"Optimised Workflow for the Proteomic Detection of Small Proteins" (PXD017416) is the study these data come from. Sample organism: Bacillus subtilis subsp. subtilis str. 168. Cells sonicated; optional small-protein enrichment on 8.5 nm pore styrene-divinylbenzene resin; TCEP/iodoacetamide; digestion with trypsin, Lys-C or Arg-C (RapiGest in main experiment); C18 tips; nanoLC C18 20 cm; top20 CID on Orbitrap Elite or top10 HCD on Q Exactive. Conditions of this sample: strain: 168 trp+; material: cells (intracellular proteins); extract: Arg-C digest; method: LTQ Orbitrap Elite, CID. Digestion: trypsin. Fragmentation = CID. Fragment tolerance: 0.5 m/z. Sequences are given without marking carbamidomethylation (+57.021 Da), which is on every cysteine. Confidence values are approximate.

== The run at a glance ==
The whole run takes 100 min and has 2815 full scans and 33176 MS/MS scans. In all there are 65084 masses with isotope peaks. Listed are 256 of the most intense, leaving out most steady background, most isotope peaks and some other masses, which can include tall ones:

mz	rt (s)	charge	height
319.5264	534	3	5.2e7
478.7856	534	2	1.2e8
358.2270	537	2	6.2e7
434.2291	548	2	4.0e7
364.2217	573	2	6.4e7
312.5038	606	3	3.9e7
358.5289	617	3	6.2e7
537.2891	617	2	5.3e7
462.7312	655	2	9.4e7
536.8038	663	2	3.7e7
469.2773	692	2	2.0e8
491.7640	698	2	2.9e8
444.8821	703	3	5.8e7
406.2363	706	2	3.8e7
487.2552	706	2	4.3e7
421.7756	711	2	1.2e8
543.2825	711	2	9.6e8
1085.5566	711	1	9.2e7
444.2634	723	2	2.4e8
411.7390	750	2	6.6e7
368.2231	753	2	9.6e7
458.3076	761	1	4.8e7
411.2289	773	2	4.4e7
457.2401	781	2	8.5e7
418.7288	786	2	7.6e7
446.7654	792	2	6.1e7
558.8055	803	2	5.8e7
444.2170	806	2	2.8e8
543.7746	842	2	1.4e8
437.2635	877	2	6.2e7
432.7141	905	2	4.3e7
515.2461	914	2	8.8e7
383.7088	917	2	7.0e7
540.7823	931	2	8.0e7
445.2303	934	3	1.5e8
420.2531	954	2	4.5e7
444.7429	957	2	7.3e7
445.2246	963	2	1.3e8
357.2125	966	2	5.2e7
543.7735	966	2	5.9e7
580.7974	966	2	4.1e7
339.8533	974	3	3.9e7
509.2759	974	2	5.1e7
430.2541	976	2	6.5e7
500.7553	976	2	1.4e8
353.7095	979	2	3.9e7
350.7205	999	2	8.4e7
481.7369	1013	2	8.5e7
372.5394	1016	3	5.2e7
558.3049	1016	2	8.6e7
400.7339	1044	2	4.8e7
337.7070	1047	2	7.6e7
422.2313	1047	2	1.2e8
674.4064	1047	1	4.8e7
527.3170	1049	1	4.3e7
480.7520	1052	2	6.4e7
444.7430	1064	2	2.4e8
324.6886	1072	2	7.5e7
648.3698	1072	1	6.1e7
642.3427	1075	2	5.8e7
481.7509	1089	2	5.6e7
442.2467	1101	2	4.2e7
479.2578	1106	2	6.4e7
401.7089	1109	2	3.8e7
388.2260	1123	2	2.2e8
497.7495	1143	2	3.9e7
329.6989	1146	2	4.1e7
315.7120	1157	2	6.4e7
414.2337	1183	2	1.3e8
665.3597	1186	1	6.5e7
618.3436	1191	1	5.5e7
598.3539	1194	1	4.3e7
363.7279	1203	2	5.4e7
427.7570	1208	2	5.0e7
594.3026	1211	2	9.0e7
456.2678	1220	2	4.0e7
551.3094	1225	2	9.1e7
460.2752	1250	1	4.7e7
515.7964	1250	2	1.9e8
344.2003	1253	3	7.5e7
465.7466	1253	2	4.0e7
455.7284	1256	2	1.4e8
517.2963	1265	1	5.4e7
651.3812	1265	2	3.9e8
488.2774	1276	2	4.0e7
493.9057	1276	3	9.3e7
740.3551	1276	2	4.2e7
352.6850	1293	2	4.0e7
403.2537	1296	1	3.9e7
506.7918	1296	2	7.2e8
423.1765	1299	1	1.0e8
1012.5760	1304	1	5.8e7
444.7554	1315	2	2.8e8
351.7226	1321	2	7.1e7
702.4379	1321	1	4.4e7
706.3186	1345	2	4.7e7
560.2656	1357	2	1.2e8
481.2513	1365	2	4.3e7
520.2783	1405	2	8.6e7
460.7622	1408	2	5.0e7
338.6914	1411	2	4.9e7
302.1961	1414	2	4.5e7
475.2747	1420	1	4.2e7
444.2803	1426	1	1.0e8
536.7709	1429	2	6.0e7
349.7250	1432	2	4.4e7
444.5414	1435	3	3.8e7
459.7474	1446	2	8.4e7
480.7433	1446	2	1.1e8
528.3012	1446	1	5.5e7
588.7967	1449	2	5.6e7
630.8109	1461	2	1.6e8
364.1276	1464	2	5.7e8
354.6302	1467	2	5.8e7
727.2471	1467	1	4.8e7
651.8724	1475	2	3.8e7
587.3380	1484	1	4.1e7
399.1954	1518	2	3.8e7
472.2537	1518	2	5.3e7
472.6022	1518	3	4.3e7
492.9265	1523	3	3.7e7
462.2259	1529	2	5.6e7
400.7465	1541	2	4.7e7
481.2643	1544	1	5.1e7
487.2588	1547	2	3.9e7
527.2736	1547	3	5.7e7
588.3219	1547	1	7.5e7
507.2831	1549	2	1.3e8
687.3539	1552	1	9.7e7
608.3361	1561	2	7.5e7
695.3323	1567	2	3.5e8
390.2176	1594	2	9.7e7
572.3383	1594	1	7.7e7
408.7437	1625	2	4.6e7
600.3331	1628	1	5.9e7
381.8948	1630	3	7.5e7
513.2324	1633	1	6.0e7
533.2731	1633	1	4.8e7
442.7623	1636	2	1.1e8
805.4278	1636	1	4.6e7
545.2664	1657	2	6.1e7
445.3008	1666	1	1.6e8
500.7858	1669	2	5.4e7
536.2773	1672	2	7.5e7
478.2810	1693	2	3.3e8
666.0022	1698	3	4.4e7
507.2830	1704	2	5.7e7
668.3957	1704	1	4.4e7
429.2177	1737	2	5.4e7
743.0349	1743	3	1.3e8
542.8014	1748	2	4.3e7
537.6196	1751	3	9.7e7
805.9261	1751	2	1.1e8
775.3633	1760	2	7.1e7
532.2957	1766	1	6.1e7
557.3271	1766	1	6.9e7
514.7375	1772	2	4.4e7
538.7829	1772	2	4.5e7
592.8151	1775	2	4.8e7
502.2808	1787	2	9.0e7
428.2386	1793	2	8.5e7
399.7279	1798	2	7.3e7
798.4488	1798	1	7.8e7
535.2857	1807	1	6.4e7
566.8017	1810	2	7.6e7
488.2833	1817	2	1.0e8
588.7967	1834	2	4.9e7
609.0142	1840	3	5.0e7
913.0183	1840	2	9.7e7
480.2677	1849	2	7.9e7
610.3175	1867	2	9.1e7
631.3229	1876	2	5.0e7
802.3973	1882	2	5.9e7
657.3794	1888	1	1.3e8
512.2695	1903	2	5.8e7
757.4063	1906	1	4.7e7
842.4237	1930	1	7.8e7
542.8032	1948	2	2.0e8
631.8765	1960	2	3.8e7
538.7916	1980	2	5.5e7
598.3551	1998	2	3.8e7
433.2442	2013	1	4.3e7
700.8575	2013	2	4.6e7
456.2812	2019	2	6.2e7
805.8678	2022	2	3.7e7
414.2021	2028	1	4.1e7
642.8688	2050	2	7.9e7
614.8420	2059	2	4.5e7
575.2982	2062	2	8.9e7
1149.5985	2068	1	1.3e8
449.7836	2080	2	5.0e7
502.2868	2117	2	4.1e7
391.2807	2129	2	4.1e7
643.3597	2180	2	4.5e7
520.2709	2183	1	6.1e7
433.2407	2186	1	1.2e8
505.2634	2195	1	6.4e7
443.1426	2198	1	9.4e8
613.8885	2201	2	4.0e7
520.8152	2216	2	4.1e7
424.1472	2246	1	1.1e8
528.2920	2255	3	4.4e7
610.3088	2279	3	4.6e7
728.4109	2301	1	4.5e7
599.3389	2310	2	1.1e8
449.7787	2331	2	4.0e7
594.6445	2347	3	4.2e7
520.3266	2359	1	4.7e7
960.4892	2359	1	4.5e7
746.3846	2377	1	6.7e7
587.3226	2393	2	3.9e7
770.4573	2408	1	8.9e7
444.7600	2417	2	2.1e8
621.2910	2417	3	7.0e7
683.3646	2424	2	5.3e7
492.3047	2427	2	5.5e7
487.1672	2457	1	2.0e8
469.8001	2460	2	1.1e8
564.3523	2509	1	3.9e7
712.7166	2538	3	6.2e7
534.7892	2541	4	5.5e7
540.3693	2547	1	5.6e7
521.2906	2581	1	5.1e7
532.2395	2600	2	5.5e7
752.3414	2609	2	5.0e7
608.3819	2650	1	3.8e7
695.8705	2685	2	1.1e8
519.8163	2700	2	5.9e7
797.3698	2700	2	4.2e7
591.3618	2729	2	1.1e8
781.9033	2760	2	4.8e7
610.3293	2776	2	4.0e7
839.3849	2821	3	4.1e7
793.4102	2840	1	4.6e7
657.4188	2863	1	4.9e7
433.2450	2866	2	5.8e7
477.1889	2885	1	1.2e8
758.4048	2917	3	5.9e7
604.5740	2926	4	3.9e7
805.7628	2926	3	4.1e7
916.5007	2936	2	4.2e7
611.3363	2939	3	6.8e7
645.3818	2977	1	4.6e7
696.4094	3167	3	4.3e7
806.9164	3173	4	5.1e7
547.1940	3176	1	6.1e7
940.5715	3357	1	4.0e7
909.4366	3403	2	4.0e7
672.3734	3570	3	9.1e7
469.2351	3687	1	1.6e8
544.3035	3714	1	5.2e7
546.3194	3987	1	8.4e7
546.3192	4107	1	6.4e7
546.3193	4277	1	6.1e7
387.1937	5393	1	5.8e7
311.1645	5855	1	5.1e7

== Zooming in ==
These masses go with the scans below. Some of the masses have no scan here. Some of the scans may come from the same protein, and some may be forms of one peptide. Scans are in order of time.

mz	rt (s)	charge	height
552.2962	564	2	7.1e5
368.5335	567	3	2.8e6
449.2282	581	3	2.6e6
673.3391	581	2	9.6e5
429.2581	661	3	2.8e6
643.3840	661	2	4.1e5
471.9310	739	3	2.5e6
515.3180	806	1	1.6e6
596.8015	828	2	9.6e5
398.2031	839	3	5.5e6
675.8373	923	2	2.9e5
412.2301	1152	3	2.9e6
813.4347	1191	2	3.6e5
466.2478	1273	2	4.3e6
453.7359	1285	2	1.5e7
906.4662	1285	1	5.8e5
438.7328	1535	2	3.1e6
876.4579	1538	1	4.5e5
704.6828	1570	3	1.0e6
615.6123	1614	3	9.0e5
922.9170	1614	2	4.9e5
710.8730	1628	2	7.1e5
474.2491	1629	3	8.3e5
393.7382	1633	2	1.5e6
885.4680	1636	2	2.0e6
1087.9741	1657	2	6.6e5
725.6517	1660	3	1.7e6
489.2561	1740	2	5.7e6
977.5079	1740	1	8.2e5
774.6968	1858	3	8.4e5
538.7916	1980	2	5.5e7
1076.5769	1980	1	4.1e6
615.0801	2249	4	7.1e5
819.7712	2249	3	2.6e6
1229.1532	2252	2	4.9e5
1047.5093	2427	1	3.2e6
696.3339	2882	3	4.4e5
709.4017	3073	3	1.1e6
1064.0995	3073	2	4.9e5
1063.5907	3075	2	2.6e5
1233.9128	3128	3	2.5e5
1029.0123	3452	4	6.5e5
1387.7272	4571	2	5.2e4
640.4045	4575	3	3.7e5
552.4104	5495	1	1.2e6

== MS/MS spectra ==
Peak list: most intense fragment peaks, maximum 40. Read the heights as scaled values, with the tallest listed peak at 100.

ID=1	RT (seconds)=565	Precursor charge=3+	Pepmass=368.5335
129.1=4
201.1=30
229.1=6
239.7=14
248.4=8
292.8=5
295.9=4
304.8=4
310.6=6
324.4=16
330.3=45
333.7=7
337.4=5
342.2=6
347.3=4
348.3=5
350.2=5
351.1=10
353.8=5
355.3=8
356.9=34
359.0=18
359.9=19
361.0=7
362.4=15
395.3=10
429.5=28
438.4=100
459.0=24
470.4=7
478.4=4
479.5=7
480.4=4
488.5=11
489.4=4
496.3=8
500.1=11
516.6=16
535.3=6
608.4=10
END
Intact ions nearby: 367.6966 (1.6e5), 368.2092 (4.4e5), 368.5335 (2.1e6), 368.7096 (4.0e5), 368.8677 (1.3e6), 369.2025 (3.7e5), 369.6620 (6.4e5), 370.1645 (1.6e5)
Interpretation: DIHNKTFTK - confident
Source protein: Septum site-determining protein DivIVA (divIVA, P71021)
Peak identities: 395.3 [y3], 496.3 [y4], 438.4 [y7 2+], 330.3 [y8 3+], 608.4 [b5], 304.8 [b5 2+], 355.3 [b6 2+], 239.7 [y4-H2O 2+], 348.3 [b3-H2O], 201.1 [a2]

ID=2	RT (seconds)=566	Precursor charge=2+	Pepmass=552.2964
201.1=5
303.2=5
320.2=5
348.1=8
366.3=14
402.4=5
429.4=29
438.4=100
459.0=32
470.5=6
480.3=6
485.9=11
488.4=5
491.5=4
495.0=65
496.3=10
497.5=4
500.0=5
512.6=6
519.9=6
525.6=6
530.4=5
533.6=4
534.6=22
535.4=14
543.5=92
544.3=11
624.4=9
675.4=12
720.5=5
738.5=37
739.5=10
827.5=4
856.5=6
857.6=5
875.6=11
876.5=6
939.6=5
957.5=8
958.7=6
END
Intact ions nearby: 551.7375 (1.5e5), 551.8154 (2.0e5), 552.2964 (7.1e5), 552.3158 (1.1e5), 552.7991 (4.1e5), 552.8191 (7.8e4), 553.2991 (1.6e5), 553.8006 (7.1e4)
Interpretation: DIHNKTFTK - confident
Source protein: Septum site-determining protein DivIVA (divIVA, P71021)
Peak identities: 496.3 [y4], 624.4 [y5], 738.5 [y6], 875.6 [y7], 438.4 [y7 2+], 495.0 [y8 2+], 366.3 [b3], 480.3 [b4], 856.5 [b7], 957.5 [b8], 720.5 [y6-H2O], 485.9 [y8-H2O 2+], 348.1 [b3-H2O], 939.6 [b8-H2O], 201.1 [a2], 543.5 [precursor-H2O 2+], 497.5 [y4 iso1], 739.5 [y6 iso1], 876.5 [y7 iso1], 958.7 [b8 iso1]

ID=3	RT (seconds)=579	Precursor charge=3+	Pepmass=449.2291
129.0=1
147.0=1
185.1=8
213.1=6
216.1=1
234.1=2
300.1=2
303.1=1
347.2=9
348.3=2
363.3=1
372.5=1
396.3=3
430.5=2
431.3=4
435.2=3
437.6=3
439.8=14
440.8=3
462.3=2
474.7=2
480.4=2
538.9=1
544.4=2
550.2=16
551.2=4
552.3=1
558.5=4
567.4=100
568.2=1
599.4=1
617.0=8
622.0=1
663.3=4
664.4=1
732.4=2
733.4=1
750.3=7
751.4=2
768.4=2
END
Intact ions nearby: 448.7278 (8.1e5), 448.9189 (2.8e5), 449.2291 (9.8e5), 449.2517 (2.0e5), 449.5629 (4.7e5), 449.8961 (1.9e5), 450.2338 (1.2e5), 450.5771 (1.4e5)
Interpretation: LVGQTEDENGKR - fairly confident
Source protein: Probable glycine dehydrogenase (decarboxylating) subunit 1 (gcvPA, P54376)
Peak identities: 474.7 [y8 2+], 567.4 [y10 2+], 617.0 [y11 2+], 213.1 [b2], 558.5 [y10-H2O 2+], 185.1 [a2]

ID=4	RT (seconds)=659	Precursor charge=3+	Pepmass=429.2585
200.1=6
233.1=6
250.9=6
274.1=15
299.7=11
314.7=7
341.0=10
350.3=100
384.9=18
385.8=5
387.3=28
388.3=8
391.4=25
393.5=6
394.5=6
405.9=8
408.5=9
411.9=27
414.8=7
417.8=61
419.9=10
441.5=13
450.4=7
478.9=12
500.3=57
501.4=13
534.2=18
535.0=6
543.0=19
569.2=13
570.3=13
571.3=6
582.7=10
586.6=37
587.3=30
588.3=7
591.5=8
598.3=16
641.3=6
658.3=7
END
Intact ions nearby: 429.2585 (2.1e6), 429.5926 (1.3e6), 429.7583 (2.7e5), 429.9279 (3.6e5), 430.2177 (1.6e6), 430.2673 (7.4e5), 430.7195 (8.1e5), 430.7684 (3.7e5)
Interpretation: NSQKEAKLIVR - confident
Source protein: Septum site-determining protein DivIVA (divIVA, P71021)
Peak identities: 274.1 [y2], 387.3 [y3], 500.3 [y4], 250.9 [y4 2+], 314.7 [y5 2+], 350.3 [y6 2+], 414.8 [y7 2+], 478.9 [y8 2+], 543.0 [y9 2+], 586.6 [y10 2+], 391.4 [y10 3+], 658.3 [b6], 450.4 [b8 2+], 405.9 [y7-H2O 2+], 384.9 [b7-H2O 2+], 441.5 [b8-H2O 2+], 388.3 [y3 iso1], 501.4 [y4 iso1]

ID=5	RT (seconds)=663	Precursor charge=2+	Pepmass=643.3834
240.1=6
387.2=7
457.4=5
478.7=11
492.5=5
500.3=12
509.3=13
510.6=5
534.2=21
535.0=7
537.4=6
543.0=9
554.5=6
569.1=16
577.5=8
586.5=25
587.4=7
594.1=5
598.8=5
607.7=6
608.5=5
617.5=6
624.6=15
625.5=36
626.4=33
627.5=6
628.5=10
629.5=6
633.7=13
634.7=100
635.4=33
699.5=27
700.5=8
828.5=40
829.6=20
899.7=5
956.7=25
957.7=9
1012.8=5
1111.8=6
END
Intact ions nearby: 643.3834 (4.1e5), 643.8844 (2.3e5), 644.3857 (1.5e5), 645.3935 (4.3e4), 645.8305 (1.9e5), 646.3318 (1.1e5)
The same neutral mass as scan 4, in a different charge state and at about the same time. Recurring here: scan 4's y3, y4, y8 2+, y9 2+ and y10 2+.
Interpretation: NSQKEAKLIVR - confident
Source protein: Septum site-determining protein DivIVA (divIVA, P71021)
Peak identities: 387.2 [y3], 500.3 [y4], 628.5 [y5], 699.5 [y6], 828.5 [y7], 956.7 [y8], 478.7 [y8 2+], 543.0 [y9 2+], 586.5 [y10 2+], 899.7 [b8], 1012.8 [b9], 1111.8 [b10], 577.5 [y10-H2O 2+], 634.7 [precursor-H2O 2+], 700.5 [y6 iso1], 829.6 [y7 iso1], 957.7 [y8 iso1]

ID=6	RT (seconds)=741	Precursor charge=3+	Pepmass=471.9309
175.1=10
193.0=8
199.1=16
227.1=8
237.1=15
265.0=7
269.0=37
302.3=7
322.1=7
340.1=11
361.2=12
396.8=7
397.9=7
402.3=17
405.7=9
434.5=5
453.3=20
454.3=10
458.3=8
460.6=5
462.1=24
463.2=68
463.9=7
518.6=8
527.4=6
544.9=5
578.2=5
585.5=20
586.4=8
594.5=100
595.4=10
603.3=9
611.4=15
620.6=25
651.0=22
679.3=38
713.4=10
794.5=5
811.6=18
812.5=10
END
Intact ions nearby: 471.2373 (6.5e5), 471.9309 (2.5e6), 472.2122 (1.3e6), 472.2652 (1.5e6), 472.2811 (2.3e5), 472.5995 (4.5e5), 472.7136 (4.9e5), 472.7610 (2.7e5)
Interpretation: LIVREAEKNADR - confident
Source protein: Septum site-determining protein DivIVA (divIVA, P71021)
Peak identities: 175.1 [y1], 361.2 [y3], 603.3 [y5], 302.3 [y5 2+], 402.3 [y7 2+], 544.9 [y9 2+], 594.5 [y10 2+], 651.0 [y11 2+], 227.1 [b2], 611.4 [b5], 811.6 [b7], 527.4 [b9 2+], 620.6 [b11 2+], 585.5 [y10-H2O 2+], 794.5 [b7-NH3], 199.1 [a2], 812.5 [b7 iso1]

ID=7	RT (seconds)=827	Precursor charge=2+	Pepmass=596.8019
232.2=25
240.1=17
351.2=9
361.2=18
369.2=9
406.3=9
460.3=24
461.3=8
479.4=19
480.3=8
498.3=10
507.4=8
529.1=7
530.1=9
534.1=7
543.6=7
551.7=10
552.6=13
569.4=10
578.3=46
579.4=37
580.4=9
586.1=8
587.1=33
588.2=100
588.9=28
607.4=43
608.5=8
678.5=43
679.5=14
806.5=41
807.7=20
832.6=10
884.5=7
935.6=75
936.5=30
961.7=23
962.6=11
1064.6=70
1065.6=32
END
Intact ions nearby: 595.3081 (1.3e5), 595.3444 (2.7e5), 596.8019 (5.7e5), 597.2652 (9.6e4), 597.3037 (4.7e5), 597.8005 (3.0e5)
Interpretation: KEEQAFVEGR - confident
Source protein: Transcription elongation factor GreA (greA, P80240)
Peak identities: 232.2 [y2], 361.2 [y3], 460.3 [y4], 607.4 [y5], 678.5 [y6], 806.5 [y7], 935.6 [y8], 1064.6 [y9], 586.1 [b5], 832.6 [b7], 961.7 [b8], 240.1 [b2-H2O], 369.2 [b3-H2O], 498.3 [b4-NH3], 569.4 [b5-NH3], 588.2 [precursor-H2O 2+], 461.3 [y4 iso1], 608.5 [y5 iso1], 679.5 [y6 iso1], 807.7 [y7 iso1], 936.5 [y8 iso1], 962.6 [b8 iso1], 1065.6 [y9 iso1]

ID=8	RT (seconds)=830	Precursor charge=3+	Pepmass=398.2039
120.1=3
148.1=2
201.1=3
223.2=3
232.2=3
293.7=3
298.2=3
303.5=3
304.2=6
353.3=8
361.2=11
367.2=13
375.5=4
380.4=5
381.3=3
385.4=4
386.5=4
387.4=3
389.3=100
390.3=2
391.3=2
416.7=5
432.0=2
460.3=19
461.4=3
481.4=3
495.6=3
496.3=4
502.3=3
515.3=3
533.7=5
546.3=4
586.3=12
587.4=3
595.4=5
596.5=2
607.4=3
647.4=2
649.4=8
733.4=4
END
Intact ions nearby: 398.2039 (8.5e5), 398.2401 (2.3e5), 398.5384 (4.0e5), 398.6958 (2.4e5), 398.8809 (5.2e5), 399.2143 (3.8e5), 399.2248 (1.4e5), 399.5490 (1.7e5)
Same neutral mass as scan 7, at another charge and at about the same time. Shared peaks include scan 7's b5, y2, y3, y4 and y5.
Interpretation: KEEQAFVEGR - confident
Source protein: Transcription elongation factor GreA (greA, P80240)
Peak identities: 232.2 [y2], 361.2 [y3], 460.3 [y4], 607.4 [y5], 304.2 [y5 2+], 515.3 [b4], 586.3 [b5], 293.7 [b5 2+], 733.4 [b6], 367.2 [b6 2+], 416.7 [b7 2+], 481.4 [b8 2+], 120.1 [imm. F], 461.4 [y4 iso1], 587.4 [b5 iso1]

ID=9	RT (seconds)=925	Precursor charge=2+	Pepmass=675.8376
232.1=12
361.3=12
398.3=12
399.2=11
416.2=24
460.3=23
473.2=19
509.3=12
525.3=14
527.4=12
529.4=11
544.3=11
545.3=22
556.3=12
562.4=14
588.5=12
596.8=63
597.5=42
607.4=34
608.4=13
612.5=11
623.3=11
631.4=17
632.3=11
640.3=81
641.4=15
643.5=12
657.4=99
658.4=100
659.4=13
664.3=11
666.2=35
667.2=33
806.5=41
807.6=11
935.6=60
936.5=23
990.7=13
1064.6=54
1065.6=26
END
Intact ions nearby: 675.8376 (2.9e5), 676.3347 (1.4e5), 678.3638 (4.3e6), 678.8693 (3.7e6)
Against scan 8, the neutral mass is about 158.07 Da heavier. Shared peaks include that scan's y2, y3, y4 and y5.
Interpretation: SAKEEQAFVEGR - confident
Source protein: Transcription elongation factor GreA (greA, P80240)
Peak identities: 232.1 [y2], 361.3 [y3], 460.3 [y4], 607.4 [y5], 806.5 [y7], 935.6 [y8], 1064.6 [y9], 596.8 [y10 2+], 416.2 [b4], 545.3 [b5], 990.7 [b9], 398.3 [b4-H2O], 527.4 [b5-H2O], 608.4 [y5 iso1], 807.6 [y7 iso1], 936.5 [y8 iso1], 1065.6 [y9 iso1]

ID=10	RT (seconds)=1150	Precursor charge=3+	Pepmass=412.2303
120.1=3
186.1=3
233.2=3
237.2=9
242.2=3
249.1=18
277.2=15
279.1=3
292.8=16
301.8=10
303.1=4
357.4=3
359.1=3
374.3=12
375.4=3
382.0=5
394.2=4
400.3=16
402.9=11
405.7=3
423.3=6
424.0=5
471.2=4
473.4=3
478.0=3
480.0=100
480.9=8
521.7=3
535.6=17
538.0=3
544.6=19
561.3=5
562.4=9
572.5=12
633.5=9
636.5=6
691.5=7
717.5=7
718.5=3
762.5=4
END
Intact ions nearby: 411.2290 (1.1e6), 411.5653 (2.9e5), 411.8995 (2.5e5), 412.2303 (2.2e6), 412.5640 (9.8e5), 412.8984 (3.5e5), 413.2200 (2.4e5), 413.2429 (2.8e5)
Interpretation: FEIKDEVAKR - confident
Source protein: 3-isopropylmalate dehydratase large subunit (leuC, P80858)
Peak identities: 303.1 [y2], 374.3 [y3], 473.4 [y4], 237.2 [y4 2+], 301.8 [y5 2+], 717.5 [y6], 423.3 [y7 2+], 480.0 [y8 2+], 544.6 [y9 2+], 277.2 [b2], 633.5 [b5], 762.5 [b6], 382.0 [b6 2+], 292.8 [y5-H2O 2+], 535.6 [y9-H2O 2+], 249.1 [a2], 375.4 [y3 iso1], 718.5 [y6 iso1]

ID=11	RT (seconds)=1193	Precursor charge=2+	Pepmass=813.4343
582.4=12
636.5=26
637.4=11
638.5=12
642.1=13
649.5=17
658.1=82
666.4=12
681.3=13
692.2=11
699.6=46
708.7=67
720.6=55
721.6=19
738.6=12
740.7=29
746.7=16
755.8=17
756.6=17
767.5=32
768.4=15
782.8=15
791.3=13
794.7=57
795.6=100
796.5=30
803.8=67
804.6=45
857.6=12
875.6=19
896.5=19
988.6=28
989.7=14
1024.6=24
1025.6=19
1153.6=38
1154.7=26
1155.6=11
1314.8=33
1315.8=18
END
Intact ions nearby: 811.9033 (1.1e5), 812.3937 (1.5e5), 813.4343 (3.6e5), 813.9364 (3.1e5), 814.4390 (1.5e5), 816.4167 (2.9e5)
Interpretation: PLTPNDIHNKTFTK - fairly confident
Source protein: Septum site-determining protein DivIVA (divIVA, P71021)
Peak identities: 738.6 [y6], 875.6 [y7], 988.6 [y8], 1314.8 [y11], 658.1 [y11 2+], 708.7 [y12 2+], 638.5 [b6], 740.7 [b13 2+], 857.6 [y7-H2O], 989.7 [y8 iso1], 1315.8 [y11 iso1]

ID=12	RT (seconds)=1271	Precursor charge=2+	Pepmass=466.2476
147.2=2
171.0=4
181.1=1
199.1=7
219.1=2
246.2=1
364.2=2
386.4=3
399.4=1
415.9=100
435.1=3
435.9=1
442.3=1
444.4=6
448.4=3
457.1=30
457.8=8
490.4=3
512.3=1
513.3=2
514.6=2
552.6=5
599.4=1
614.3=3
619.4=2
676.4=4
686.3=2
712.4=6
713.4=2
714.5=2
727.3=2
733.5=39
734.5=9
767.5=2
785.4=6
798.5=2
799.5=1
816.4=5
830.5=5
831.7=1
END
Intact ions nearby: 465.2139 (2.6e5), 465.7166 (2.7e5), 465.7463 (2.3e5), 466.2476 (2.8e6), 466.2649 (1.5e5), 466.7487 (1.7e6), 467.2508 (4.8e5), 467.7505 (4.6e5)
Interpretation: TPGGEMLVK - confident
Source protein: Transcription elongation factor GreA (greA, P80240)
Peak identities: 147.2 [y1], 246.2 [y2], 490.4 [y4], 676.4 [y6], 733.5 [y7], 830.5 [y8], 415.9 [y8 2+], 199.1 [b2], 686.3 [b7], 785.4 [b8], 181.1 [b2-H2O], 767.5 [b8-H2O], 457.1 [precursor-H2O 2+], 734.5 [y7 iso1], 831.7 [y8 iso1]

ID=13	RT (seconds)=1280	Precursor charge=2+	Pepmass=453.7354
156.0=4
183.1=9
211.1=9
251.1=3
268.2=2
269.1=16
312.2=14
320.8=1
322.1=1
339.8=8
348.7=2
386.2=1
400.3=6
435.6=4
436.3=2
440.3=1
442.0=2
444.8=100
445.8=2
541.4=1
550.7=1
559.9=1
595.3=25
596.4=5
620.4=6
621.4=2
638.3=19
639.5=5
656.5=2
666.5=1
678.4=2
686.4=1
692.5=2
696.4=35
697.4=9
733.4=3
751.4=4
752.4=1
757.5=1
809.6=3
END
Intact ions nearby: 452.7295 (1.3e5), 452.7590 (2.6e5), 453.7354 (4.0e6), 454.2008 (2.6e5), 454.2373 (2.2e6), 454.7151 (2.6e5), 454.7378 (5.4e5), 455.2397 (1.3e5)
Compared with scan 11, the neutral mass is about 719.40 Da lighter. The peaks in common include scan 11's b6. Moved by the same mass, divided by the ion's charge: that scan's y7 to 156.0 (y1 here), y8 to 269.1 (y2 here), y11 to 595.3 (y5 here), y12 2+ to 348.7 (y6 2+ here).
Interpretation: PLTPNDIH - confident
Source protein: Septum site-determining protein DivIVA (divIVA, P71021)
Peak identities: 156.0 [y1], 269.1 [y2], 595.3 [y5], 696.4 [y6], 348.7 [y6 2+], 211.1 [b2], 312.2 [b3], 638.3 [b6], 751.4 [b7], 251.1 [y2-H2O], 339.8 [y6-H2O 2+], 620.4 [b6-H2O], 733.4 [b7-H2O], 183.1 [a2], 444.8 [precursor-H2O 2+], 596.4 [y5 iso1], 639.5 [b6 iso1], 697.4 [y6 iso1], 752.4 [b7 iso1]

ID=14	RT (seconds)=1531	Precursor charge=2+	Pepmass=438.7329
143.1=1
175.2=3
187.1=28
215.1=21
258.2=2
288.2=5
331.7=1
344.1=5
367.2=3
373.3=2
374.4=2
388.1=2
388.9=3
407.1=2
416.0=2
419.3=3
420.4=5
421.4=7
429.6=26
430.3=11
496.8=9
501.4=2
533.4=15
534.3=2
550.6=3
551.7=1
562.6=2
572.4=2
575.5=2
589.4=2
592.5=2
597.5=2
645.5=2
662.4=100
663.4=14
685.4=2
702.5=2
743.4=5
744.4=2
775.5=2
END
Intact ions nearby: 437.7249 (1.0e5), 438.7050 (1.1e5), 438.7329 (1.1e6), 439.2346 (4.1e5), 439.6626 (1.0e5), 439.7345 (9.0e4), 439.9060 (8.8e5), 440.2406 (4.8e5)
Interpretation: TLENMIR - confident
Source protein: Transcription elongation factor GreA (greA, P80240)
Peak identities: 175.2 [y1], 288.2 [y2], 419.3 [y3], 533.4 [y4], 662.4 [y5], 215.1 [b2], 344.1 [b3], 589.4 [b5], 702.5 [b6], 187.1 [a2], 429.6 [precursor-H2O 2+], 534.3 [y4 iso1], 663.4 [y5 iso1]

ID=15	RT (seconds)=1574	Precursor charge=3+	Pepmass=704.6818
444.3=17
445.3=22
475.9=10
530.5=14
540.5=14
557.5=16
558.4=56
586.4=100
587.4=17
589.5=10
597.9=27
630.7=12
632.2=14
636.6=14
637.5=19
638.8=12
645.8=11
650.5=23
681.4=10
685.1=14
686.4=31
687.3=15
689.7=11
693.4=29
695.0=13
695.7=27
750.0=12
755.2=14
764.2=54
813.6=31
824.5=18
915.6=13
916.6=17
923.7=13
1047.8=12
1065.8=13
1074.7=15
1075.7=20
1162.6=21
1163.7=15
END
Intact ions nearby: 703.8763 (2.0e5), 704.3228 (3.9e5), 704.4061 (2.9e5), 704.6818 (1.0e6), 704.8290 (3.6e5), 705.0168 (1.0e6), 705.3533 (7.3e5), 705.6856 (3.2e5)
Interpretation: RPQNTFATMDHNIPTVNR - fairly confident
Source protein: 3-isopropylmalate dehydratase large subunit (leuC, P80858)
Peak identities: 586.4 [y5], 813.6 [y7], 475.9 [y8 2+], 1065.8 [y9], 685.1 [y12 2+], 916.6 [b8], 1162.6 [b10], 650.5 [b11 2+], 764.2 [b13 2+], 681.4 [y6-H2O], 587.4 [y5 iso1], 1163.7 [b10 iso1]

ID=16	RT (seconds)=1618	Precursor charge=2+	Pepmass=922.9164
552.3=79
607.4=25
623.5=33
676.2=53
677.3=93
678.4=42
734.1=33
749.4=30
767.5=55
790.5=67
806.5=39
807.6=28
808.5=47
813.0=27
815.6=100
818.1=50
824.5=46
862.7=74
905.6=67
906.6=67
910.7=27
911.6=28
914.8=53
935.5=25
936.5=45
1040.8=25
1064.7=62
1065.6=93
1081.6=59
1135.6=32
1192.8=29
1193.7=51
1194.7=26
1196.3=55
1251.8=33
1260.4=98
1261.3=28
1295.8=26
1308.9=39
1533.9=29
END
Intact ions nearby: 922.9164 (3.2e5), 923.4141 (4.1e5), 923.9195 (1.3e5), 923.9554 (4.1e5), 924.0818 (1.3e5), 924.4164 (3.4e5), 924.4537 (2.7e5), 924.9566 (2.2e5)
Compared with scan 9, this peptide measures about 494.16 Da heavier. The peaks in common include scan 9's y5, y7, y8 and y9. Moved by the same mass: scan 9's b4 to 910.7 (b8 here).
Interpretation: SEYDSAKEEQAFVEGR - confident
Source protein: Transcription elongation factor GreA (greA, P80240)
Peak identities: 607.4 [y5], 806.5 [y7], 935.5 [y8], 1064.7 [y9], 1192.8 [y10], 676.2 [y12 2+], 910.7 [b8]

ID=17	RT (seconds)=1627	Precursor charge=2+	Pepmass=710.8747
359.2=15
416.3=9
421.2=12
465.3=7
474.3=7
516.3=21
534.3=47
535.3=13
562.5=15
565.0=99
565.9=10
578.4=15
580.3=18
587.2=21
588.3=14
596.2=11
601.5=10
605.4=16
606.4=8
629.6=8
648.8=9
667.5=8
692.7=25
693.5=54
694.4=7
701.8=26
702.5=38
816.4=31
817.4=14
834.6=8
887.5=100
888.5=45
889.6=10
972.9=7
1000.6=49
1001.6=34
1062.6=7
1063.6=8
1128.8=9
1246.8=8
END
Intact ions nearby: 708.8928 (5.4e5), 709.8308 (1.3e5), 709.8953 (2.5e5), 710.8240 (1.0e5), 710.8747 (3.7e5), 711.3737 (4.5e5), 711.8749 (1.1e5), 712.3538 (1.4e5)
Interpretation: YEKIANDIDAIR - confident
Source protein: Protein translocase subunit SecA (secA, P28366)
Peak identities: 359.2 [y3], 474.3 [y4], 816.4 [y7], 887.5 [y8], 1000.6 [y9], 1128.8 [y10], 565.0 [y10 2+], 629.6 [y11 2+], 421.2 [b3], 534.3 [b4], 605.4 [b5], 834.6 [b7], 1062.6 [b9], 1246.8 [b11], 516.3 [b4-H2O], 465.3 [b8-H2O 2+], 587.2 [b5-H2O or y5], 701.8 [precursor-H2O 2+], 535.3 [b4 iso1], 888.5 [y8 iso1], 1001.6 [y9 iso1]

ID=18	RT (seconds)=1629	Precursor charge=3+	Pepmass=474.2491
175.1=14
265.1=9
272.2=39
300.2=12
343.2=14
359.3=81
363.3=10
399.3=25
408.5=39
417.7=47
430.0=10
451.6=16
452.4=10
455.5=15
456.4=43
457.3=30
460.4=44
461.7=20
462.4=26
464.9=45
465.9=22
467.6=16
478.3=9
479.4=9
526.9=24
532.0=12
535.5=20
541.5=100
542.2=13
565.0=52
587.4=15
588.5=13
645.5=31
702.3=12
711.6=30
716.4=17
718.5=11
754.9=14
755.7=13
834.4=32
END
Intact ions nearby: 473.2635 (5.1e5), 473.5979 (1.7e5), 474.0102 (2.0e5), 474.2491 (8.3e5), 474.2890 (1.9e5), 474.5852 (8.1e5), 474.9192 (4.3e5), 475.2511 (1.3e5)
The same neutral mass as scan 17, in a different charge state and at about the same time. The peaks in common include that scan's b7, y3 and y10 2+.
Interpretation: YEKIANDIDAIR - confident
Source protein: Protein translocase subunit SecA (secA, P28366)
Peak identities: 175.1 [y1], 359.3 [y3], 587.4 [y5], 702.3 [y6], 565.0 [y10 2+], 834.4 [b7], 417.7 [b7 2+], 532.0 [b9 2+], 265.1 [a2]

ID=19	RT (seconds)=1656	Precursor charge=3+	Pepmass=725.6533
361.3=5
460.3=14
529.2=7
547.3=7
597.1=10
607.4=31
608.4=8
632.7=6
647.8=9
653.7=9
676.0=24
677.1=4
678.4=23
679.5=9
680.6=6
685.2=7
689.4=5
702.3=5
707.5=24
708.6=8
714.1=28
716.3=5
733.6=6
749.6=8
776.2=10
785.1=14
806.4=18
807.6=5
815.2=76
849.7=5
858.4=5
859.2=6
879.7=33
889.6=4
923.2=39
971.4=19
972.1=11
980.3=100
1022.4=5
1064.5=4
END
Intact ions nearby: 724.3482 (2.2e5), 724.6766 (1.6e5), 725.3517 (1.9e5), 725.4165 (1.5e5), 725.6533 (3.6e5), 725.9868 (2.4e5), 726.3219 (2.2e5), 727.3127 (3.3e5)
Relative to scan 16, this peptide measures about 330.12 Da heavier. Recurring here: that scan's y5, y7, y9 and y12 2+.
Interpretation: SENSEYDSAKEEQAFVEGR - confident
Source protein: Transcription elongation factor GreA (greA, P80240)
Peak identities: 361.3 [y3], 460.3 [y4], 607.4 [y5], 678.4 [y6], 806.4 [y7], 1064.5 [y9], 597.1 [y10 2+], 676.0 [y12 2+], 733.6 [y13 2+], 815.2 [y14 2+], 879.7 [y15 2+], 923.2 [y16 2+], 980.3 [y17 2+], 653.7 [y17 3+], 547.3 [b5], 749.6 [b13 2+], 785.1 [b14 2+], 858.4 [b15 2+], 529.2 [b5-H2O], 608.4 [y5 iso1], 679.5 [y6 iso1], 807.6 [y7 iso1]

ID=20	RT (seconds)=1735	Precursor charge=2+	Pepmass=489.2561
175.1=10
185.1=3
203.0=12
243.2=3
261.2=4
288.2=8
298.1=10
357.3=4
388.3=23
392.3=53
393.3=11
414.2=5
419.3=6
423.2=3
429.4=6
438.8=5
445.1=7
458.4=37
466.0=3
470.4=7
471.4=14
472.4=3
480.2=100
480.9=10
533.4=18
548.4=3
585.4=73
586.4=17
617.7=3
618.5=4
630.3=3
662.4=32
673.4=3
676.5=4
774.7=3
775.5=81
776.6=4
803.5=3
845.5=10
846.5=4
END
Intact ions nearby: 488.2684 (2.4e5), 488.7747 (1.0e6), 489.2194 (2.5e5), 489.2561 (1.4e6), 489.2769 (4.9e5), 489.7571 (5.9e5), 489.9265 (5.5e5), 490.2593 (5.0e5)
Compared with scan 14, the neutral mass is about 101.05 Da heavier. Recurring here: that scan's y3, y4 and y5. Shifted by that mass: that scan's b3 to 445.1 (b4 here), b6 to 803.5 (b7 here).
Interpretation: TTLENMIR - confident
Source protein: Transcription elongation factor GreA (greA, P80240)
Peak identities: 419.3 [y3], 533.4 [y4], 662.4 [y5], 775.5 [y6], 388.3 [y6 2+], 438.8 [y7 2+], 203.0 [b2], 445.1 [b4], 803.5 [b7], 185.1 [b2-H2O], 298.1 [b3-H2O], 673.4 [b6-NH3], 175.1 [y1 or a2], 480.2 [precursor-H2O 2+], 776.6 [y6 iso1]

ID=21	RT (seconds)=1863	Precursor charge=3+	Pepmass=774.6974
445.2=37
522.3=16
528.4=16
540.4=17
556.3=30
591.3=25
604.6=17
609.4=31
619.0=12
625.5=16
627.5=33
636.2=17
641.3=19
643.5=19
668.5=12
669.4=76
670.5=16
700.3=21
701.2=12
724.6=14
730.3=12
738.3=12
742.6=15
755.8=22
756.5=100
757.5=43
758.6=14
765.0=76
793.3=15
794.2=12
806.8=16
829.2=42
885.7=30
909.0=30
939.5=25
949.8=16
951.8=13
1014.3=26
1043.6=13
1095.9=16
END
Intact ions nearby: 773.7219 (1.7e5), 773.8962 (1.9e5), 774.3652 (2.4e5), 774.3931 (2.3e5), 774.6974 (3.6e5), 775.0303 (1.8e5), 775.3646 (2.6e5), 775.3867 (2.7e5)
Interpretation: MYEKLAGMTGTAKTEEEEFR at M+1 - confident
Source protein: Protein translocase subunit SecA (secA, P28366)
Peak identities: 939.5 [y7], 765.0 [y13 2+], 829.2 [y15 2+], 885.7 [y16 2+], 949.8 [y17 2+], 1014.3 [y18 2+], 1095.9 [y19 2+], 742.6 [b14 2+], 806.8 [b15 2+], 793.3 [b7 or y14 2+]

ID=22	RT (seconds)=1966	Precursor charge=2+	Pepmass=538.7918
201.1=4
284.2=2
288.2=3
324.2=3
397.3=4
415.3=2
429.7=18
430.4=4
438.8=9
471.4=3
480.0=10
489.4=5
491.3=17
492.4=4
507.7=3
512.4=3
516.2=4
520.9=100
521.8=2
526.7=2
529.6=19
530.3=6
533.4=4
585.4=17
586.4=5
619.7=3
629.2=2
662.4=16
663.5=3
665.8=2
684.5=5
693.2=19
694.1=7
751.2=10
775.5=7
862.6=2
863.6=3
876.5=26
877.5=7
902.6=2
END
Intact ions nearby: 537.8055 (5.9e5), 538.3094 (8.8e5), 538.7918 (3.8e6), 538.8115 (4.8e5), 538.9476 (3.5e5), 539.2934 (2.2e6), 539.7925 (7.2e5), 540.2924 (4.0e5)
Compared with scan 20, this peptide measures about 99.07 Da heavier. The peaks in common include scan 20's y4, y5, y6 and y7 2+. Moved by the same mass: that scan's b7 to 902.6 (b8 here).
Interpretation: VTTLENMIR - confident
Source protein: Transcription elongation factor GreA (greA, P80240)
Peak identities: 288.2 [y2], 533.4 [y4], 662.4 [y5], 775.5 [y6], 876.5 [y7], 438.8 [y7 2+], 489.4 [y8 2+], 201.1 [b2], 415.3 [b4], 902.6 [b8], 429.7 [y7-H2O 2+], 284.2 [b3-H2O], 397.3 [b4-H2O], 663.5 [y5 iso1], 877.5 [y7 iso1]

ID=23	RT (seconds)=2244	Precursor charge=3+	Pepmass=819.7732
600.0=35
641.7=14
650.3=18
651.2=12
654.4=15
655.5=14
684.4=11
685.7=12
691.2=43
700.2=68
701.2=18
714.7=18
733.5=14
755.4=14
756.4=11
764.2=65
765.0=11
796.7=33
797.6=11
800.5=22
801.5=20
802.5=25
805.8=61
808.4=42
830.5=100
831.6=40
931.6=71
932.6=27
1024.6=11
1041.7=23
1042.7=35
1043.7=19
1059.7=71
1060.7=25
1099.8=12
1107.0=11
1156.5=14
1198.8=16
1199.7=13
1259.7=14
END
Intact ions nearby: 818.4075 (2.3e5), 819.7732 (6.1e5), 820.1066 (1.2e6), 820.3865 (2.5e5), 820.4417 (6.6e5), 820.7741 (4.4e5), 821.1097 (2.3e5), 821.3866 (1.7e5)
Interpretation: SLLGKKVDEEVTVQTPGGEMLVK - fairly confident
Source protein: Transcription elongation factor GreA (greA, P80240)
Peak identities: 733.5 [y7], 830.5 [y8], 931.6 [y9], 1059.7 [y10], 1259.7 [y12], 1099.8 [b10], 1198.8 [b11], 600.0 [b11 2+], 650.3 [b12 2+], 700.2 [b13 2+], 764.2 [b14 2+], 1107.0 [b21 2+], 1156.5 [b22 2+], 641.7 [b12-H2O 2+], 691.2 [b13-H2O 2+], 831.6 [y8 iso1], 932.6 [y9 iso1], 1060.7 [y10 iso1], 1199.7 [b11 iso1]

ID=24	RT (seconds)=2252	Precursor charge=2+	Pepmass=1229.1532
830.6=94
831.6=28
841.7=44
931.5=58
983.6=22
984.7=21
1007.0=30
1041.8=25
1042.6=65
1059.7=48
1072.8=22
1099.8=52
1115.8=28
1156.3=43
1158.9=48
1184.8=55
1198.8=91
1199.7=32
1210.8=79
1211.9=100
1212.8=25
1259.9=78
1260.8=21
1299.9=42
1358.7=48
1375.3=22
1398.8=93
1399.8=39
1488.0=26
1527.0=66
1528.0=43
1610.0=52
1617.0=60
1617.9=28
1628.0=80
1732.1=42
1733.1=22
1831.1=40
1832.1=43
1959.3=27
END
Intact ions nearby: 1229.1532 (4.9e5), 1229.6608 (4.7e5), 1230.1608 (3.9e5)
Same neutral mass as scan 23, in a different charge state and at about the same time. The peaks in common include scan 23's b10, b11, b22 2+, y8, y10 and y12.
Interpretation: SLLGKKVDEEVTVQTPGGEMLVK - fairly confident
Source protein: Transcription elongation factor GreA (greA, P80240)
Peak identities: 830.6 [y8], 1059.7 [y10], 1158.9 [y11], 1259.9 [y12], 1358.7 [y13], 1488.0 [y14], 1617.0 [y15], 1732.1 [y16], 1831.1 [y17], 1959.3 [y18], 1072.8 [y20 2+], 841.7 [b8], 1099.8 [b10], 1198.8 [b11], 1299.9 [b12], 1398.8 [b13], 1527.0 [b14], 1628.0 [b15], 1156.3 [b22 2+], 1610.0 [b15-H2O], 1041.8 [y10-H2O or b20-NH3 2+], 831.6 [y8 iso1], 1199.7 [b11 iso1], 1260.8 [y12 iso1], 1399.8 [b13 iso1], 1528.0 [b14 iso1], 1617.9 [y15 iso1], 1733.1 [y16 iso1], 1832.1 [y17 iso1]

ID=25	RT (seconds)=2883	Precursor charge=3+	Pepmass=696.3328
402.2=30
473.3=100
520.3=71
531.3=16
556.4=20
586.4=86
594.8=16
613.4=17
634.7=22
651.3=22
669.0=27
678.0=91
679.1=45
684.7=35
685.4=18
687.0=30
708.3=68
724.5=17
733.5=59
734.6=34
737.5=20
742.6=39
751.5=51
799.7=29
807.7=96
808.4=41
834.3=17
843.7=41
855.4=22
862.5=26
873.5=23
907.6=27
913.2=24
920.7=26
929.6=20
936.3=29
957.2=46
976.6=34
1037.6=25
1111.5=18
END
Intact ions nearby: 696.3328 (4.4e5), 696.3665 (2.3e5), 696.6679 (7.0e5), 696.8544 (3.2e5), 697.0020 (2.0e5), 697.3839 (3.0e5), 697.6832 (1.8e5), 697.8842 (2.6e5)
Interpretation: FRGYDEDEVNEFLAQVR - confident
Source protein: Septum site-determining protein DivIVA (divIVA, P71021)
Peak identities: 402.2 [y3], 473.3 [y4], 586.4 [y5], 733.5 [y6], 862.5 [y7], 976.6 [y8], 1111.5 [b9], 556.4 [b9 2+], 613.4 [b10 2+], 678.0 [b11 2+], 751.5 [b12 2+], 807.7 [b13 2+], 843.7 [b14 2+], 907.6 [b15 2+], 957.2 [b16 2+], 834.3 [b14-H2O 2+], 734.6 [y6 iso1]

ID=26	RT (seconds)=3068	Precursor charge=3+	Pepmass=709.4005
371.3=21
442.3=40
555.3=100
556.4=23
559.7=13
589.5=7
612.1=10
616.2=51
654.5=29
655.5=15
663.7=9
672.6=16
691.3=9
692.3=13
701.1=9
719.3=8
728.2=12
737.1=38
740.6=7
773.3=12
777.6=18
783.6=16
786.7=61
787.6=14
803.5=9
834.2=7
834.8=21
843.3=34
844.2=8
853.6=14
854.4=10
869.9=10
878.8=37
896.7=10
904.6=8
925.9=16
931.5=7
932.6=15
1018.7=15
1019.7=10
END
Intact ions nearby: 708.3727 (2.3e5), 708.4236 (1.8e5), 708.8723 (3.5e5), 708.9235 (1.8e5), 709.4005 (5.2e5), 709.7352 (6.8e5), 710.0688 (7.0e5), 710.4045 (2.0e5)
Interpretation: FEVSIKSLNPDLEVIAPVR - confident
Source protein: Argininosuccinate synthase (argG, O34347)
Peak identities: 371.3 [y3], 442.3 [y4], 654.5 [y6], 783.6 [y7], 896.7 [y8], 612.1 [y11 2+], 925.9 [y17 2+], 904.6 [b8], 1018.7 [b9], 616.2 [b11 2+], 672.6 [b12 2+], 737.1 [b13 2+], 786.7 [b14 2+], 843.3 [b15 2+], 878.8 [b16 2+], 777.6 [b14-H2O 2+], 834.2 [b15-H2O 2+], 555.3 [y5 or y10 2+], 655.5 [y6 iso1], 1019.7 [b9 iso1]

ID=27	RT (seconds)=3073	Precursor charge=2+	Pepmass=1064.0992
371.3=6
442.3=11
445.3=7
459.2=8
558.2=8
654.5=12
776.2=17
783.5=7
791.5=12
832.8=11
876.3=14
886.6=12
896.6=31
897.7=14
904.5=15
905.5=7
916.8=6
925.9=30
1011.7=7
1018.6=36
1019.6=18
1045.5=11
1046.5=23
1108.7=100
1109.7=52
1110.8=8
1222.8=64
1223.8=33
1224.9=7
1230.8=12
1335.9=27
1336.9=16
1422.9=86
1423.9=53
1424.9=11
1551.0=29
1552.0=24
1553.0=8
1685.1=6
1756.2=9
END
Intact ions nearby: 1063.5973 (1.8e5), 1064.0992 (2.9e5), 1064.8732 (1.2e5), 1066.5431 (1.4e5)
Interpretation: FEVSIKSLNPDLEVIAPVR at M+1 - confident
Source protein: Argininosuccinate synthase (argG, O34347)
Peak identities: 371.3 [y3], 442.3 [y4], 654.5 [y6], 783.5 [y7], 896.6 [y8], 1011.7 [y9], 1108.7 [y10], 1222.8 [y11], 1335.9 [y12], 1422.9 [y13], 1551.0 [y14], 776.2 [y14 2+], 832.8 [y15 2+], 876.3 [y16 2+], 925.9 [y17 2+], 791.5 [b7], 904.5 [b8], 1018.6 [b9], 1230.8 [b11], 1685.1 [b15], 916.8 [y17-H2O 2+], 445.3 [b4-H2O], 886.6 [b8-H2O], 897.7 [y8 iso1], 905.5 [b8 iso1], 1019.6 [b9 iso1], 1109.7 [y10 iso1], 1223.8 [y11 iso1], 1336.9 [y12 iso1], 1423.9 [y13 iso1], 1552.0 [y14 iso1]

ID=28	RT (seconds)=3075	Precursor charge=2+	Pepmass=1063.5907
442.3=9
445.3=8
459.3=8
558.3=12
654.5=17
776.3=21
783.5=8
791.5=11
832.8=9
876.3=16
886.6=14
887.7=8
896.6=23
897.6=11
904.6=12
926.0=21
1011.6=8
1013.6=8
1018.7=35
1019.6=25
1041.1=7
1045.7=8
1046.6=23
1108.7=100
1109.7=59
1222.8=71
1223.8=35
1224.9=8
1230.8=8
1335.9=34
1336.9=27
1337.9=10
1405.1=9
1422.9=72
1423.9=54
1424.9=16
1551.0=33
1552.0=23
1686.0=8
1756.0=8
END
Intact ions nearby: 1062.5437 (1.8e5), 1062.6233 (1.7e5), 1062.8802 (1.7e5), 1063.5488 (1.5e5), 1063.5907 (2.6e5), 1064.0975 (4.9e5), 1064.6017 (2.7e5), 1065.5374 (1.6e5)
Same neutral mass as scan 26, at another charge and at about the same time. Recurring here: scan 26's b8, b9, y4, y6, y7, y8 and y17 2+.
Interpretation: FEVSIKSLNPDLEVIAPVR - confident
Source protein: Argininosuccinate synthase (argG, O34347)
Peak identities: 442.3 [y4], 654.5 [y6], 783.5 [y7], 896.6 [y8], 1011.6 [y9], 1108.7 [y10], 1222.8 [y11], 1335.9 [y12], 1422.9 [y13], 1551.0 [y14], 776.3 [y14 2+], 832.8 [y15 2+], 876.3 [y16 2+], 926.0 [y17 2+], 791.5 [b7], 904.6 [b8], 1018.7 [b9], 1230.8 [b11], 1756.0 [b16], 445.3 [b4-H2O], 558.3 [b5-H2O], 886.6 [b8-H2O], 897.6 [y8 iso1], 1019.6 [b9 iso1], 1109.7 [y10 iso1], 1223.8 [y11 iso1], 1336.9 [y12 iso1], 1423.9 [y13 iso1], 1552.0 [y14 iso1]

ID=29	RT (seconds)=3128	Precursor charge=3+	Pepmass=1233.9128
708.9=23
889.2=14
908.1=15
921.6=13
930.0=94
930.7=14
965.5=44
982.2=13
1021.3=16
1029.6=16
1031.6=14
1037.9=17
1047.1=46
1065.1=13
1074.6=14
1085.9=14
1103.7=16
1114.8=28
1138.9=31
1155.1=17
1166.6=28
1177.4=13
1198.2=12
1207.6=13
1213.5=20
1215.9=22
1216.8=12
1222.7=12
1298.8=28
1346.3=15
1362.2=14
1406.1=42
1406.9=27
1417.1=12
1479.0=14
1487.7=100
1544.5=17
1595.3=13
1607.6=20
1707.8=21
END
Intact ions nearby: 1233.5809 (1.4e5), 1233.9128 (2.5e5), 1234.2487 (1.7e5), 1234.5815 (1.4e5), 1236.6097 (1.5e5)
Interpretation: AVDPDDIYSQDCDIYAPCALGATINDDTIKQ(deam)LK - doubtful; or AVDPDDIYSQDCDIYAPCALGATIN(deam)DDTIKQLK - doubtful
Source protein: Leucine dehydrogenase (yqiT, P54531), if the peptide is right
Peak identities under the best match: 930.0 [y17 2+], 965.5 [y18 2+], 1047.1 [y19 2+], 1103.7 [y20 2+], 1298.8 [y23 2+], 1406.1 [y25 2+], 1487.7 [y26 2+], 1544.5 [y27 2+], 1707.8 [y30 2+], 1138.9 [y30 3+], 1177.4 [y31 3+], 1607.6 [b14], 1085.9 [b19 2+]

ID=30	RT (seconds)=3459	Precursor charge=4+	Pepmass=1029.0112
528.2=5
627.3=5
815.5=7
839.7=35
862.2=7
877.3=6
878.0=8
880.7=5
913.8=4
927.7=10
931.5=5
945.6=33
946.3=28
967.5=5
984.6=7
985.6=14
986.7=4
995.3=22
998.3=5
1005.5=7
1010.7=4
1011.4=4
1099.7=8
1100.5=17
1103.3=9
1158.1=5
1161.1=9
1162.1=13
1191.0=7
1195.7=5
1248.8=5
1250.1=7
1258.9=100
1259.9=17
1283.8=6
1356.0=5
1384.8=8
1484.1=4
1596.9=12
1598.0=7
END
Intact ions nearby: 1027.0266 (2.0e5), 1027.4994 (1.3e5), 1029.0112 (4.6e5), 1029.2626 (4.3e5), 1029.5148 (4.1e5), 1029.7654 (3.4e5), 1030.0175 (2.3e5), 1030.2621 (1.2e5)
Interpretation: ISPMVTWGINPGMVLPVDSEVPAPESFSAEDDKKEAIR at M+1 - leaning; or ISPMVTWGIN(deam)PGMVLPVDSEVPAPESFSAEDDKKEAIR - doubtful
Source protein: 3-isopropylmalate dehydratase large subunit (leuC, P80858)
Peak identities under the best match: 945.6 [y17 2+], 995.3 [y18 2+], 1258.9 [y23 2+], 839.7 [y23 3+], 877.3 [y24 3+], 1005.5 [y28 3+], 1162.1 [y32 3+], 528.2 [b5], 815.5 [b7], 985.6 [b9], 1099.7 [b10], 1384.8 [b13], 1484.1 [b14], 1596.9 [b15], 998.3 [b19 2+], 1103.3 [y20 2+ or b21-H2O 2+], 986.7 [b9 iso1], 1598.0 [b15 iso1]

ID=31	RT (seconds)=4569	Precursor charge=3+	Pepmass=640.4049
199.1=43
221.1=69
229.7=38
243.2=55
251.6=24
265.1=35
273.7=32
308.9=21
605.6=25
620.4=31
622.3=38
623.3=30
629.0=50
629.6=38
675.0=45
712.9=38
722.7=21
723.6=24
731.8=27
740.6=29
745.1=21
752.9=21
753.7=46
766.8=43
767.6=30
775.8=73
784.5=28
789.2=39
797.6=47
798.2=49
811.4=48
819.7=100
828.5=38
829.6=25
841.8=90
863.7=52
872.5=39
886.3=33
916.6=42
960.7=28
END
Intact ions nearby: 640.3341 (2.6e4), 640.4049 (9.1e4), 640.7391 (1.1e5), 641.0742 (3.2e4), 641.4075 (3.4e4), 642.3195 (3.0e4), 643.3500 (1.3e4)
Interpretation: no peptide assigned

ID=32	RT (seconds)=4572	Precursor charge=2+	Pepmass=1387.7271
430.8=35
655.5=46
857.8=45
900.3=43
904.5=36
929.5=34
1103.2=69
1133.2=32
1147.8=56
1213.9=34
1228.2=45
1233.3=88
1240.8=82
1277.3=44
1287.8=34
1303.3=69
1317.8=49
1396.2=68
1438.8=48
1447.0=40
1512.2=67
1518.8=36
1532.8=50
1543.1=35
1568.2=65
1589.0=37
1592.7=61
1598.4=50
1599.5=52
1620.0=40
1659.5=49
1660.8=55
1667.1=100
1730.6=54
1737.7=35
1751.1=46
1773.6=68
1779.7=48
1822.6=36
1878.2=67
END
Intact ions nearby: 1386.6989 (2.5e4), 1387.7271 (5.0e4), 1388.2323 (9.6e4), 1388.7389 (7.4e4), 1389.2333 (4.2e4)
Interpretation: unidentified

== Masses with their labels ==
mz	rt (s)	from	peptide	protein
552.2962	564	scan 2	DIHNKTFTK	divIVA
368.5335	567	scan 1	DIHNKTFTK	divIVA
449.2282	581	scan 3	LVGQTEDENGKR	gcvPA
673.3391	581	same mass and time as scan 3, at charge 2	LVGQTEDENGKR	gcvPA
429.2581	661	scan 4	NSQKEAKLIVR	divIVA
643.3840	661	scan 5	NSQKEAKLIVR	divIVA
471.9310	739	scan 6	LIVREAEKNADR	divIVA
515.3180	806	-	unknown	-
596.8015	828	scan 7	KEEQAFVEGR	greA
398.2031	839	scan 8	KEEQAFVEGR	greA
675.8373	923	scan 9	SAKEEQAFVEGR	greA
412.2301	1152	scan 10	FEIKDEVAKR	leuC
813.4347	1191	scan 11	PLTPNDIHNKTFTK	divIVA
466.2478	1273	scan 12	TPGGEMLVK	greA
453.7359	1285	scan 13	PLTPNDIH	divIVA
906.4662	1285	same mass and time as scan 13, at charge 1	PLTPNDIH	divIVA
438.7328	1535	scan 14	TLENMIR	greA
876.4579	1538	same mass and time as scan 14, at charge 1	TLENMIR	greA
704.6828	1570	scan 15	RPQNTFATMDHNIPTVNR	leuC
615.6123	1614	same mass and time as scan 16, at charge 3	SEYDSAKEEQAFVEGR	greA
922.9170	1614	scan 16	SEYDSAKEEQAFVEGR	greA
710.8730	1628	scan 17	YEKIANDIDAIR	secA
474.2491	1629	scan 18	YEKIANDIDAIR	secA
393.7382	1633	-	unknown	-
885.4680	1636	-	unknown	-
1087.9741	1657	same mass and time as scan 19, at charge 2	SENSEYDSAKEEQAFVEGR	greA
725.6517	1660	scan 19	SENSEYDSAKEEQAFVEGR	greA
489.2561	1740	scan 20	TTLENMIR	greA
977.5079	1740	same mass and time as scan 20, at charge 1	TTLENMIR	greA
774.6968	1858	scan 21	MYEKLAGMTGTAKTEEEEFR at M+1	secA
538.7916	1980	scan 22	VTTLENMIR	greA
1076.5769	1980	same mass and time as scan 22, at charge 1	VTTLENMIR	greA
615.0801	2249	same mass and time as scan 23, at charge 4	SLLGKKVDEEVTVQTPGGEMLVK	greA
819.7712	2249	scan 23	SLLGKKVDEEVTVQTPGGEMLVK	greA
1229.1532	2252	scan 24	SLLGKKVDEEVTVQTPGGEMLVK	greA
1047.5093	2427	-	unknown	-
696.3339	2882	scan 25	FRGYDEDEVNEFLAQVR	divIVA
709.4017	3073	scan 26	FEVSIKSLNPDLEVIAPVR	argG
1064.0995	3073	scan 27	FEVSIKSLNPDLEVIAPVR at M+1	argG
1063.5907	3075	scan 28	FEVSIKSLNPDLEVIAPVR	argG
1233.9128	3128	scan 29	AVDPDDIYSQDCDIYAPCALGATINDDTIKQ(deam)LK (only a guess)	yqiT, if the peptide is right
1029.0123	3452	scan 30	ISPMVTWGINPGMVLPVDSEVPAPESFSAEDDKKEAIR at M+1 (uncertain)	leuC
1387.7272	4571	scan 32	unknown	-
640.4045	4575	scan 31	unknown	-
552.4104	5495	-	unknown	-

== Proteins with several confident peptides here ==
- Scans 1, 2, 4, 5, 6, 11, 13 and 25: 6 peptides of Septum site-determining protein DivIVA (divIVA, P71021). These scans cover residues 2-15, 17-33 and 84-102 of its 164 residues.
- Scans 7, 8, 9, 12, 14, 16, 19, 20, 22, 23 and 24: 9 peptides of Transcription elongation factor GreA (greA, P80240). These scans cover residues 46-73 and 130-152 of its 157 residues.
- Scans 10, 15 and 30: 3 peptides of 3-isopropylmalate dehydratase large subunit (leuC, P80858). These scans cover residues 54-81 and 284-321 of its 472 residues.
- Scans 17, 18 and 21: 2 peptides of Protein translocase subunit SecA (secA, P28366). These scans cover residues 19-30 and 363-382 of its 841 residues.